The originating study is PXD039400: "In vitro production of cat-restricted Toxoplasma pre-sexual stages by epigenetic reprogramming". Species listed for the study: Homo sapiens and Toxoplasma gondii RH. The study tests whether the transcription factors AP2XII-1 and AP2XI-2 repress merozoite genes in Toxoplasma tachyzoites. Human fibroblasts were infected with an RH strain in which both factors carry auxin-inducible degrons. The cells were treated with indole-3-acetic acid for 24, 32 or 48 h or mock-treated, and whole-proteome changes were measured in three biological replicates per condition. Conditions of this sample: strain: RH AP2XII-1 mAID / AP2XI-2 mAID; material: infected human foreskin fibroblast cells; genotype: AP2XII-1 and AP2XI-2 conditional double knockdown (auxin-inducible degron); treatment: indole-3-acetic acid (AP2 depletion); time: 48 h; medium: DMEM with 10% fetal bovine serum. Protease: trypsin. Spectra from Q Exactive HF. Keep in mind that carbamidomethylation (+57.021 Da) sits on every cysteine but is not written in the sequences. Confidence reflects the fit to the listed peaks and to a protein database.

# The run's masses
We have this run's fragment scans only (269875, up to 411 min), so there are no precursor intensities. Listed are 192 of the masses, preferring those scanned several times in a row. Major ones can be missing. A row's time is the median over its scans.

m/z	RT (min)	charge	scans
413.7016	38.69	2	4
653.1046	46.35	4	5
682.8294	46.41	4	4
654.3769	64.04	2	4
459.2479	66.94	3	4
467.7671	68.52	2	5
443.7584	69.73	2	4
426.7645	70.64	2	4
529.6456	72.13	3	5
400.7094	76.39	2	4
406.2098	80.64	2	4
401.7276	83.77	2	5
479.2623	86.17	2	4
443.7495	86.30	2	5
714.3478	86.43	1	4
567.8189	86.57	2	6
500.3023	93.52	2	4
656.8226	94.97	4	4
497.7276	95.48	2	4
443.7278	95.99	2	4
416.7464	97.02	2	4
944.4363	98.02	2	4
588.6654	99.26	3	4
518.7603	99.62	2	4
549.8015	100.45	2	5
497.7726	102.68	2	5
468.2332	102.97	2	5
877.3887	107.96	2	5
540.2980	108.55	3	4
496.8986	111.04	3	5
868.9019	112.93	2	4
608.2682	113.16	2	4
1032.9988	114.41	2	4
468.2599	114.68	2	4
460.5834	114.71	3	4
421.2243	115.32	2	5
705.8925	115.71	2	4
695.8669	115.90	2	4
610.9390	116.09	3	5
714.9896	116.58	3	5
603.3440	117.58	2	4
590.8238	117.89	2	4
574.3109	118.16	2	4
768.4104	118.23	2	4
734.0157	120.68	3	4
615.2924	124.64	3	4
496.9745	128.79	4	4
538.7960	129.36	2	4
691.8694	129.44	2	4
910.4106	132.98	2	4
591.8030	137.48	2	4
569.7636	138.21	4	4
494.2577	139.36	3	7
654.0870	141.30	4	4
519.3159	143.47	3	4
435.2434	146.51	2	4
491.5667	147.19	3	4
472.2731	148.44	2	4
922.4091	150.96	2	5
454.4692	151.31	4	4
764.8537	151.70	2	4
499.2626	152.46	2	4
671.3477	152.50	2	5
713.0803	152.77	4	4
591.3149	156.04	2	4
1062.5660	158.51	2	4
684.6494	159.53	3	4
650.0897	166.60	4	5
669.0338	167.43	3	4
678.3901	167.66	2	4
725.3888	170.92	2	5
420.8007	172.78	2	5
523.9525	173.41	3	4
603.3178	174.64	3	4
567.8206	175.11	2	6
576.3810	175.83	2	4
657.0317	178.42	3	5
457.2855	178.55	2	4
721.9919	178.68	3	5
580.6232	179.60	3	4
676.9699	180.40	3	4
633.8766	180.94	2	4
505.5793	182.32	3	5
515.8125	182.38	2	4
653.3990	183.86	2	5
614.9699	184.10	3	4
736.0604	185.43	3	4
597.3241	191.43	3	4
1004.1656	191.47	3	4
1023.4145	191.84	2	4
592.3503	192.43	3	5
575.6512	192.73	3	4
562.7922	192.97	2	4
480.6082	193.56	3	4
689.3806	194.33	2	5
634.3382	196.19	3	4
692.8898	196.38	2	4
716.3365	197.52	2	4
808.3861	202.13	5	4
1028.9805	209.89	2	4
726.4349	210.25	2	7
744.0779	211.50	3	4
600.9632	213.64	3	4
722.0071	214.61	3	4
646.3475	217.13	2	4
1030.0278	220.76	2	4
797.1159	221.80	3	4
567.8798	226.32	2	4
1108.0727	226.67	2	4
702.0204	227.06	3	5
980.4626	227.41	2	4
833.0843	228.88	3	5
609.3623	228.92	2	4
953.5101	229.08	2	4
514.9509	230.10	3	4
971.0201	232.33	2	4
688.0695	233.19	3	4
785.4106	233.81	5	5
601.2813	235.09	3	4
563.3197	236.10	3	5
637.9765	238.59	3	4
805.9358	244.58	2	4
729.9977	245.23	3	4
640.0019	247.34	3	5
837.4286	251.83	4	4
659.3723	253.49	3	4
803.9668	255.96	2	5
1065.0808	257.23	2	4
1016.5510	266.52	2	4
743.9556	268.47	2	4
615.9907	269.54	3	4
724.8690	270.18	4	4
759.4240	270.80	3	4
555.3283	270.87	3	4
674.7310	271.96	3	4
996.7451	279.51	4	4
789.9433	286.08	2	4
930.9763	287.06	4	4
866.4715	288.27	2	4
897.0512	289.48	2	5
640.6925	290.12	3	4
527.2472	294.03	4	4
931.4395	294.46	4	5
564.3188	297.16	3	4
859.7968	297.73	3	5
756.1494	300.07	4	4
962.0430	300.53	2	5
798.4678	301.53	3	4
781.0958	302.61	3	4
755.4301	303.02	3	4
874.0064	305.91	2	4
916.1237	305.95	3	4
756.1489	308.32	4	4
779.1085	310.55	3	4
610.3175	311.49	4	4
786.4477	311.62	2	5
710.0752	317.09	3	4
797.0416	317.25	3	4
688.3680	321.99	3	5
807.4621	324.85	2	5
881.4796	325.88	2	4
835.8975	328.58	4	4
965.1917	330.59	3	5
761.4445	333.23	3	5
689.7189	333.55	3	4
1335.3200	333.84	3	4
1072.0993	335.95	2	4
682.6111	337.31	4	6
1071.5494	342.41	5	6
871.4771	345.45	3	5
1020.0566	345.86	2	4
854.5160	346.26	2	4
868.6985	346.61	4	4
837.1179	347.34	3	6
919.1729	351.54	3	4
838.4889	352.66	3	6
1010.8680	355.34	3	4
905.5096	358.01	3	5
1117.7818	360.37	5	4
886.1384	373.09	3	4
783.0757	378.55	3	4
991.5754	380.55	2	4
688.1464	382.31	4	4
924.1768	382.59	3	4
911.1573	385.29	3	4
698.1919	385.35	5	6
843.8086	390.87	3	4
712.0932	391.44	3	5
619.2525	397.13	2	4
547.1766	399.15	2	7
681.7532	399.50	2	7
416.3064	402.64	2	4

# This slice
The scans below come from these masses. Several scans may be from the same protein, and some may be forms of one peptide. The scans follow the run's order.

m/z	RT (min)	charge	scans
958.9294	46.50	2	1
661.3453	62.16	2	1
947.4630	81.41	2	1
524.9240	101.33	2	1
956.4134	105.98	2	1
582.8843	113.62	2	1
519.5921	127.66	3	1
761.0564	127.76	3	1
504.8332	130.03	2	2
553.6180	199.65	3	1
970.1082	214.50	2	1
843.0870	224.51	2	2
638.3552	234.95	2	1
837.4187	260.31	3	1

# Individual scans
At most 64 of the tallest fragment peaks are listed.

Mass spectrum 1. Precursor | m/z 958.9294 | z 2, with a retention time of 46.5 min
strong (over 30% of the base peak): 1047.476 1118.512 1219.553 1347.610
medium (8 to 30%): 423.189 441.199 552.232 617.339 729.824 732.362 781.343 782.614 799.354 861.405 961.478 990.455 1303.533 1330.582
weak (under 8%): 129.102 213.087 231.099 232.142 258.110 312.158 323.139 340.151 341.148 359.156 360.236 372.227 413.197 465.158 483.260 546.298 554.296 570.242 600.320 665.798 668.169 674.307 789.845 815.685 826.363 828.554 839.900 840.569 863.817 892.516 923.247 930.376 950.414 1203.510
Ranked matches: {"(-17.03)-QEVTEQTAGEEDAGEKGR": "99%"}
Interpreted peaks:
232.14	y(2)
360.24	y(3)
546.30	y(5)
617.34	y(6)
732.36	y(7)
861.41	y(8)
990.46	y(9)
1047.48	y(10)
1118.51	y(11)
1219.55	y(12)
1347.61	y(13)
674.31	y(13)^2+
340.15	b(3)
441.20	b(4)
570.24	b(5)
799.35	b(7)
600.32	y(6)-17
1330.58	y(13)-17
665.80	y(13)-17^2+
729.82	y(14)-18^2+
423.19	b(4)-18
552.23	b(5)-18
781.34	b(7)-18
213.09	a(2)
312.16	a(3)
950.41	prec-17^2+
231.10	internal-TE
258.11	internal-EQ
341.15	internal-TEQ-18
359.16	internal-TEQ

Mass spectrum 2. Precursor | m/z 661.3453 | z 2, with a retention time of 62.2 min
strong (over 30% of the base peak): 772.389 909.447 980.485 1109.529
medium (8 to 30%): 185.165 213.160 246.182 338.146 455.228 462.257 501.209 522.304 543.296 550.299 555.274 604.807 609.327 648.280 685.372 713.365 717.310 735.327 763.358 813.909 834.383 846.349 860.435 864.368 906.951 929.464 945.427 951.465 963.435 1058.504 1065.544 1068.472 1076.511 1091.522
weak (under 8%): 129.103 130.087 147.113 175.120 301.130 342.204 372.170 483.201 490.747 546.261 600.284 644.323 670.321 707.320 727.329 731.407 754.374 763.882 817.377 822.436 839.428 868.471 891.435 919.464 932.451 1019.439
Ranked matches: {"IVEAHYFSEVK": "99%"}
Interpreted peaks:
147.11	y(1)
246.18	y(2)
462.26	y(4)
609.33	y(5)
772.39	y(6)
909.45	y(7)
455.23	y(7)^2+
980.49	y(8)
490.75	y(8)^2+
1109.53	y(9)
555.27	y(9)^2+
604.81	y(10)^2+
213.16	b(2)
342.20	b(3)
550.30	b(5)
713.37	b(6)
860.44	b(7)
1076.51	b(9)
129.10	y(1)-18
130.09	y(1)-17
754.37	y(6)-18
891.44	y(7)-18
1091.52	y(9)-18
546.26	y(9)-18^2+
1058.50	b(9)-18
185.17	a(2)
522.30	a(5)
685.37	a(6)
301.13	internal-HY
338.15	internal-EAH
372.17	internal-AHY
501.21	internal-EAHY

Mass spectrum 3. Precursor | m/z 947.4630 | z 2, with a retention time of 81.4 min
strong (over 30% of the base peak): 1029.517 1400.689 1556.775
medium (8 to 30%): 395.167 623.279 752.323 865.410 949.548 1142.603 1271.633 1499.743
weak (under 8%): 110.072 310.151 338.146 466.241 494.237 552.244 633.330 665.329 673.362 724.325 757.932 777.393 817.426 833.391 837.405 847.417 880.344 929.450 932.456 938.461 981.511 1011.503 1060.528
Ranked matches: {"(+42.01)-SAHGVEEIPVCSVSAGPR": "99%"}
Interpreted peaks:
673.36	y(7)
833.39	y(8)
932.46	y(9)
1029.52	y(10)
1142.60	y(11)
1271.63	y(12)
1400.69	y(13)
1499.74	y(14)
1556.78	y(15)
847.42	y(16)^2+
338.15	b(3)
395.17	b(4)
494.24	b(5)
623.28	b(6)
752.32	b(7)
865.41	b(8)
1011.50	y(10)-18
310.15	a(3)
466.24	a(5)
724.33	a(7)
837.41	a(8)
938.46	prec-18^2+
110.07	H immonium

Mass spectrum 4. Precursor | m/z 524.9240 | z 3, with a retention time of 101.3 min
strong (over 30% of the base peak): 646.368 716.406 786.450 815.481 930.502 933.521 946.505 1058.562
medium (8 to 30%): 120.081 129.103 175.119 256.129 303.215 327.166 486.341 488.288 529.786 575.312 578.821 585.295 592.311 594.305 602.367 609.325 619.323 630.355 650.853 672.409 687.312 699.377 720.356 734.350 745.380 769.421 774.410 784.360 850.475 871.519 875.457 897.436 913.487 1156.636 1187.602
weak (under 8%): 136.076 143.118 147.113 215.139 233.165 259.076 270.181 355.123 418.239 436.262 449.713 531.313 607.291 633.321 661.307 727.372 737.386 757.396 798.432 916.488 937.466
Ranked matches: {"EM(+15.99)FYDPKPNFLR": "90%"}
Interpreted peaks:
175.12	y(1)
646.37	y(5)
871.52	y(7)
436.26	y(7)^2+
575.31	y(9)^2+
259.08	b(2)-18
120.08	F immonium
136.08	Y immonium
Likely co-fragmented peptide: GLVLEGADVNALDKR [z=3] - b(3) 270.18, y(2) 303.22, y(3) 418.24, y(5) 602.37, y(6) 716.41, y(7) 815.48, y(8) 930.50, y(10) 1058.56, y(11) 1187.60

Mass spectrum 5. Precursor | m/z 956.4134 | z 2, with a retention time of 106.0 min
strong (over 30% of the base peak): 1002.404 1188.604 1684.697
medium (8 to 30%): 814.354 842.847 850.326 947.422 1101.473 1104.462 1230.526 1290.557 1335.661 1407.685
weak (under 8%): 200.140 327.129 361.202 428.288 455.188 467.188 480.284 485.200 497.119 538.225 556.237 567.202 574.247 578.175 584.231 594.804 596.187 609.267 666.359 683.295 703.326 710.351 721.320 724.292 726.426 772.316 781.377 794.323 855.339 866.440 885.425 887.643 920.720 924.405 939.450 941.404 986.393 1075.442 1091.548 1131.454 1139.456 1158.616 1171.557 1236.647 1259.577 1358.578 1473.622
Ranked matches: {"QVPDNQEVFMDMSSER": "99%"}
Interpreted peaks:
609.27	y(5)
724.29	y(6)
855.34	y(7)
1002.40	y(8)
1101.47	y(9)
1230.53	y(10)
1358.58	y(11)
794.32	y(13)^2+
1684.70	y(14)
842.85	y(14)^2+
200.14	a(2)
947.42	prec-18^2+
327.13	internal-PDN
455.19	internal-PDNQ
584.23	internal-PDNQE

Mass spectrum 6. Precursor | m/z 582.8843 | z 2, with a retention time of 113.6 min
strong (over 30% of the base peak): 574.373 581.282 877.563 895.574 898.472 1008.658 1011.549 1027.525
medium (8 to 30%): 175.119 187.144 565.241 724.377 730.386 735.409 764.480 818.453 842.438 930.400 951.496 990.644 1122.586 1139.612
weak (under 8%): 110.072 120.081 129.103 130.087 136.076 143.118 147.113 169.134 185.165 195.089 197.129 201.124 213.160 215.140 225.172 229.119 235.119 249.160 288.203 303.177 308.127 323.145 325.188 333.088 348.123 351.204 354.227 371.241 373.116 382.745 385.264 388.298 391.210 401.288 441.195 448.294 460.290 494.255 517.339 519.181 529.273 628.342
Ranked matches: {"RIPVQLGIIR": "98%"}
Interpreted peaks:
175.12	y(1)
288.20	y(2)
401.29	y(3)
895.57	y(8)
448.29	y(8)^2+
1008.66	y(9)
764.48	b(7)
382.75	b(7)^2+
877.56	b(8)
990.64	b(9)
574.37	prec-17^2+
325.19	internal-PVQ

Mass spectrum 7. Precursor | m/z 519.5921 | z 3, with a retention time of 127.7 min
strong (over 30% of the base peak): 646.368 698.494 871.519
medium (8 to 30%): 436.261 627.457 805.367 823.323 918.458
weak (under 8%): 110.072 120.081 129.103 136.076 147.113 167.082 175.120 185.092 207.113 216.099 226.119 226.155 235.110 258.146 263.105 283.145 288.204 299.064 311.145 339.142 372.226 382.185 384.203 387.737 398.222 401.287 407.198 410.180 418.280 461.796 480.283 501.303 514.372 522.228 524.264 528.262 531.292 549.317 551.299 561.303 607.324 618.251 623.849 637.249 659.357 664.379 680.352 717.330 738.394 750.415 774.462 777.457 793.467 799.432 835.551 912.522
Compared with scan 4, this peptide measures about 16.00 Da lighter. Shared peaks include scan 4's y(1), y(5), y(7) and y(7)^2+.
Ranked matches: {"EMFYDPKPNFLR": "99%"}
Interpreted peaks:
175.12	y(1)
288.20	y(2)
549.32	y(4)
646.37	y(5)
774.46	y(6)
387.74	y(6)^2+
871.52	y(7)
436.26	y(7)^2+
120.08	F immonium
136.08	Y immonium

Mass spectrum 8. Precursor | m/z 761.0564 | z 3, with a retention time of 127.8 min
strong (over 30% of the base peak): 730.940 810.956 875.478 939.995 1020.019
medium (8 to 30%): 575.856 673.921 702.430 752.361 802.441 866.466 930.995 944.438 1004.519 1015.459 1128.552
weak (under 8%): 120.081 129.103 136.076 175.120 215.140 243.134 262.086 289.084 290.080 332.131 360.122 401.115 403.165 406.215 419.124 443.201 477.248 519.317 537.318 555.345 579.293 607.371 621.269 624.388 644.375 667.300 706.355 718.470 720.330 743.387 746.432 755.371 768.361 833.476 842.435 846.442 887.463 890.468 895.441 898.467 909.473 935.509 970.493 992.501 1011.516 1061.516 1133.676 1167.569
Ranked matches: {"LECEECGGPVLSVNIPRPVR": "99%"}
Interpreted peaks:
175.12	y(1)
624.39	y(5)
519.32	y(9)^2+
575.86	y(10)^2+
673.92	y(12)^2+
702.43	y(13)^2+
730.94	y(14)^2+
810.96	y(15)^2+
875.48	y(16)^2+
940.00	y(17)^2+
1020.02	y(18)^2+
243.13	b(2)
403.17	b(3)
607.37	y(5)-17
1133.68	y(10)-17
802.44	y(15)-17^2+
866.47	y(16)-18^2+
931.00	y(17)-18^2+
215.14	a(2)
755.37	prec-17^3+
262.09	internal-EC-28
290.08	internal-EC
401.12	internal-ECE-18
419.12	internal-ECE

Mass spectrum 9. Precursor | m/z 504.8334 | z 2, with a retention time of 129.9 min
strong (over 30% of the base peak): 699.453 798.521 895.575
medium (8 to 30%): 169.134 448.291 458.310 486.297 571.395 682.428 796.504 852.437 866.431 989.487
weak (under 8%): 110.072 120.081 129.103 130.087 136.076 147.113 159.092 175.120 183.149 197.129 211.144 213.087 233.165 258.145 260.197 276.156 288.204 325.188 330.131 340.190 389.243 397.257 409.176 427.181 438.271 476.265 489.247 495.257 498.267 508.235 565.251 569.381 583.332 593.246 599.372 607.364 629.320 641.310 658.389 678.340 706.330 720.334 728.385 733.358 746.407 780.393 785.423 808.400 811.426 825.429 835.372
Against scan 6, this peptide measures about 156.10 Da lighter. Recurring here: that scan's y(1), y(2), y(8) and y(8)^2+.
Ranked matches: {"IPVQLGIIR": "99%"}
Interpreted peaks:
175.12	y(1)
288.20	y(2)
458.31	y(4)
571.40	y(5)
699.45	y(6)
798.52	y(7)
895.58	y(8)
448.29	y(8)^2+
211.14	b(2)
438.27	b(4)
682.43	y(6)-17
183.15	a(2)
169.13	internal-PV-28
197.13	internal-PV
325.19	internal-PVQ

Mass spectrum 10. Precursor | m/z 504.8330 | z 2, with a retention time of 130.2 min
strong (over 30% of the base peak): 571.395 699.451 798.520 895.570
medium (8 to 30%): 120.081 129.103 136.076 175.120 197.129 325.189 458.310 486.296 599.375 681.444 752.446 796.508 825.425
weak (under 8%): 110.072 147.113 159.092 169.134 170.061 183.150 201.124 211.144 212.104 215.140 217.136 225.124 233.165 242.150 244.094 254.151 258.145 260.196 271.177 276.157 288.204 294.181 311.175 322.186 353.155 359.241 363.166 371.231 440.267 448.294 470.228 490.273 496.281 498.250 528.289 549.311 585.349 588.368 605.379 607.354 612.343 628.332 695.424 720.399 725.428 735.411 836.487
Same precursor as scan 9 and at about the same time. The peaks in common include that scan's y(1), y(2), y(4), y(5), y(6), y(7), y(8) and y(8)^2+.
Ranked matches: {"IPVQLGIIR": "99%"}
Interpreted peaks:
175.12	y(1)
288.20	y(2)
458.31	y(4)
571.40	y(5)
699.45	y(6)
798.52	y(7)
895.57	y(8)
448.29	y(8)^2+
211.14	b(2)
271.18	y(2)-17
183.15	a(2)
169.13	internal-PV-28
197.13	internal-PV
242.15	internal-QL
325.19	internal-PVQ

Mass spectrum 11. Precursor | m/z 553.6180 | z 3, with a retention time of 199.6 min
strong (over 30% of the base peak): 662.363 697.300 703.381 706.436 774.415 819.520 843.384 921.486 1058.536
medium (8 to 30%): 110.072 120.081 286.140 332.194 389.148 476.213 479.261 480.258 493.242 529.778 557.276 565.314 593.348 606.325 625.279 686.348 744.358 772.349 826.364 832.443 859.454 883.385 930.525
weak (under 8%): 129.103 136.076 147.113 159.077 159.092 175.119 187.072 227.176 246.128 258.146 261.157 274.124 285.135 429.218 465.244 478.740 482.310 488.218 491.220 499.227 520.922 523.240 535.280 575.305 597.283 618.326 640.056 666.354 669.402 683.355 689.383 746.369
Ranked matches: {"ICLDVHFAPLW(+31.99)QK": "90%"}
Interpreted peaks:
147.11	y(1)
493.24	y(3)
606.33	y(4)
703.38	y(5)
774.42	y(6)
921.49	y(7)
1058.54	y(8)
529.78	y(8)^2+
274.12	b(2)
478.74	b(8)^2+
129.10	y(1)-18
258.15	y(2)-17
476.21	y(3)-17
686.35	y(5)-17
246.13	a(2)
389.15	internal-CLD
429.22	internal-PLW(+31.99)
465.24	internal-LDVH
488.22	internal-CLDV
557.28	internal-PLW(+31.99)Q
110.07	H immonium
120.08	F immonium
159.09	W immonium

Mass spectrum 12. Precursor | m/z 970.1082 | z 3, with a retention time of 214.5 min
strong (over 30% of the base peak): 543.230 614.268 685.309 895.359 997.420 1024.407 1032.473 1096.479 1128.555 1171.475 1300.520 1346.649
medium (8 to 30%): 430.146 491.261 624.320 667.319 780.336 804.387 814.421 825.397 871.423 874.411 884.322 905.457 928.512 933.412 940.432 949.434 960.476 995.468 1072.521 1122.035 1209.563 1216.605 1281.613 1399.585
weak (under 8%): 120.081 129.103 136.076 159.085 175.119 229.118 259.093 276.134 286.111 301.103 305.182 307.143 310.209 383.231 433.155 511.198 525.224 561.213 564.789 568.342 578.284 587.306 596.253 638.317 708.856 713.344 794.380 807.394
Ranked matches: {"SSEEQKPATIGFAYVEFEDCEWSAK": "99%"}
Interpreted peaks:
305.18	y(3)
491.26	y(4)
780.34	y(6)
895.36	y(7)
1024.41	y(8)
1171.48	y(9)
1300.52	y(10)
1399.59	y(11)
433.16	b(4)
561.21	b(5)
1128.56	b(11)
564.79	b(11)^2+
638.32	b(12)^2+
1346.65	b(13)
129.10	y(1)-18
940.43	b(9)-18
229.12	internal-VE
259.09	internal-EE
276.13	internal-GFA
383.23	internal-PATI
120.08	F immonium
136.08	Y immonium

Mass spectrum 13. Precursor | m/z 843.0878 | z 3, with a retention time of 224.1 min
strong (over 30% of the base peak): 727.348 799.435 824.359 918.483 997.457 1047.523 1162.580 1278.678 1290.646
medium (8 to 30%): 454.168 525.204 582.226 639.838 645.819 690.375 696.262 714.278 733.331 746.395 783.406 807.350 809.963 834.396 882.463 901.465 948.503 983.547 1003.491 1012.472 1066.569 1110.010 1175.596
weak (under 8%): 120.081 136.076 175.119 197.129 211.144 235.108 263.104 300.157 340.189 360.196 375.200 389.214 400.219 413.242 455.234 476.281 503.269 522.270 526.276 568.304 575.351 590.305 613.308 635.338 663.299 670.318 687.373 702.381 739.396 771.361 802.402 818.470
Ranked matches: {"VPLFGGAM(+15.99)ACDLPDTFKDVSTIR as its M+1 isotope": "90%"}
Interpreted peaks:
175.12	y(1)
476.28	y(4)
575.35	y(5)
690.38	y(6)
818.47	y(7)
1066.57	y(9)
1278.68	y(11)
639.84	y(11)^2+
197.13	b(2)
948.50	y(8)-17
687.37	y(12)-18^2+
120.08	F immonium

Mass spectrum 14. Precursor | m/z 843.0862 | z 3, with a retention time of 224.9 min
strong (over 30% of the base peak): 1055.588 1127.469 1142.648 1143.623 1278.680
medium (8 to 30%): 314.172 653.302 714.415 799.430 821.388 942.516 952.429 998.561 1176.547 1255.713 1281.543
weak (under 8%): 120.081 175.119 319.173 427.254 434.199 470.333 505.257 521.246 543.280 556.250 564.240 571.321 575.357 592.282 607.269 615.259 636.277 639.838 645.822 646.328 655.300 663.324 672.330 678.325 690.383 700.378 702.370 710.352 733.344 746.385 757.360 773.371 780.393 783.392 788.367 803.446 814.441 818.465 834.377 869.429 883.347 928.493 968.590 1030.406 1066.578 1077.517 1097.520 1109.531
Ranked matches: {"VPLFGGAM(+15.99)ACDLPDTFKDVSTIR as its M+1 isotope": "80%"}
Interpreted peaks:
175.12	y(1)
575.36	y(5)
690.38	y(6)
818.47	y(7)
1066.58	y(9)
1278.68	y(11)
639.84	y(11)^2+
869.43	y(15)^2+
571.32	b(6)
1176.55	b(22)^2+
120.08	F immonium

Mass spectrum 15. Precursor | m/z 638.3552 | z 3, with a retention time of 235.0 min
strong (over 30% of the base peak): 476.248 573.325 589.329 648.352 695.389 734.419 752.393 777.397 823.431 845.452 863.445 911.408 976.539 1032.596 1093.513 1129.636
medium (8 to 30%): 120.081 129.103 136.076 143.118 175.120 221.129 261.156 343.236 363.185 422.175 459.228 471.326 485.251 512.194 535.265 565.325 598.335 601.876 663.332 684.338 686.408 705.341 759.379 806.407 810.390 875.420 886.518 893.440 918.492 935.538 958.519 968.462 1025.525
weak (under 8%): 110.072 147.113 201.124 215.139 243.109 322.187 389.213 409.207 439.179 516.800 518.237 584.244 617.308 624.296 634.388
Ranked matches: {"LKEEYISLIAYISQNK as its M+1 isotope": "99%"}
Interpreted peaks:
147.11	y(1)
261.16	y(2)
389.21	y(3)
476.25	y(4)
589.33	y(5)
752.39	y(6)
823.43	y(7)
663.33	b(5)
863.45	b(7)
976.54	b(8)
129.10	y(1)-18
459.23	y(4)-17
806.41	y(7)-17
918.49	y(8)-18
759.38	b(6)-17
845.45	b(7)-18
958.52	b(8)-18
343.24	a(3)
136.08	Y immonium

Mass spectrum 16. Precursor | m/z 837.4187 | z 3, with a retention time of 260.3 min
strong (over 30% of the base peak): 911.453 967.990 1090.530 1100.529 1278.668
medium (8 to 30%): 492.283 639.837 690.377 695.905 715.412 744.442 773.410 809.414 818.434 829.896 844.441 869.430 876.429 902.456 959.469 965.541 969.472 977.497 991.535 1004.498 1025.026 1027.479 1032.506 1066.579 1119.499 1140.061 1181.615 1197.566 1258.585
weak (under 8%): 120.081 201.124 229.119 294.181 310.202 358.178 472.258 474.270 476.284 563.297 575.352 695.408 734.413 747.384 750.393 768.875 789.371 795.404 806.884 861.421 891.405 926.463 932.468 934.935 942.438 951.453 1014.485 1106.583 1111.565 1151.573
Ranked matches: {"VPLFGGAMACDLPDTFKDVSTIR": "99%"}
Interpreted peaks:
476.28	y(4)
575.35	y(5)
690.38	y(6)
965.54	y(8)
1066.58	y(9)
1181.62	y(10)
1278.67	y(11)
639.84	y(11)^2+
869.43	y(15)^2+
934.94	y(16)^2+
1027.48	y(19)^2+
773.41	b(8)
844.44	b(9)
1119.50	b(11)
474.27	y(8)-18^2+
1197.57	y(22)-17^2+
472.26	internal-PLFGG
120.08	F immonium

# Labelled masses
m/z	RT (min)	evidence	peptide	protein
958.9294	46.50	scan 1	(-17.03)-QEVTEQTAGEEDAGEKGR	Splicing factor U2AF protein (A0A125YHH9)
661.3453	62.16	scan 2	IVEAHYFSEVK	Splicing factor U2AF protein (A0A125YHH9)
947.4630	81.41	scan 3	(+42.01)-SAHGVEEIPVCSVSAGPR	Ubiquitin-fold modifier-conjugating enzyme 1 (B9PSI8)
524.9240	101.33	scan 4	EM(+15.99)FYDPKPNFLR	Splicing factor U2AF protein (A0A125YHH9)
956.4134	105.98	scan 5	QVPDNQEVFMDMSSER	Mog1 protein, putative (B9QHC3)
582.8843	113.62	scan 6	RIPVQLGIIR	Mog1 protein, putative (B9QHC3)
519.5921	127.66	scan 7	EMFYDPKPNFLR	Splicing factor U2AF protein (A0A125YHH9)
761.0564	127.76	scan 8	LECEECGGPVLSVNIPRPVR	Splicing factor U2AF protein (A0A125YHH9)
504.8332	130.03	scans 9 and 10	IPVQLGIIR	Mog1 protein, putative (B9QHC3)
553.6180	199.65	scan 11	ICLDVHFAPLW(+31.99)QK	Ubiquitin-fold modifier-conjugating enzyme 1 (B9PSI8)
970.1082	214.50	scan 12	SSEEQKPATIGFAYVEFEDCEWSAK	Splicing factor U2AF protein (A0A125YHH9)
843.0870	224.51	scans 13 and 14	VPLFGGAM(+15.99)ACDLPDTFKDVSTIR as its M+1 isotope	Mog1 protein, putative (B9QHC3)
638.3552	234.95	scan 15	LKEEYISLIAYISQNK as its M+1 isotope	Ubiquitin-fold modifier-conjugating enzyme 1 (B9PSI8)
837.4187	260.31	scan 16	VPLFGGAMACDLPDTFKDVSTIR	Mog1 protein, putative (B9QHC3)

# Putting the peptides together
- Scans 1, 2, 4, 7, 8 and 12: 5 peptides of Splicing factor U2AF protein (TGVEG_308920, A0A125YHH9, Toxoplasma gondii). These scans cover residues 519-538, 567-584, 592-616, 630-640 and 644-655 of its 770 residues.
- Scans 3, 11 and 15: 3 peptides of Ubiquitin-fold modifier-conjugating enzyme 1 (BN1205_034380, B9PSI8, Toxoplasma gondii). These scans cover residues 2-19, 27-42 and 110-122 of its 157 residues.
- Scans 5, 6, 9, 10, 13 and 16: 4 peptides of Mog1 protein, putative (BN1205_052700, B9QHC3, Toxoplasma gondii). These scans cover residues 13-51 and 124-133 of its 183 residues. Scan 14 may belong here too.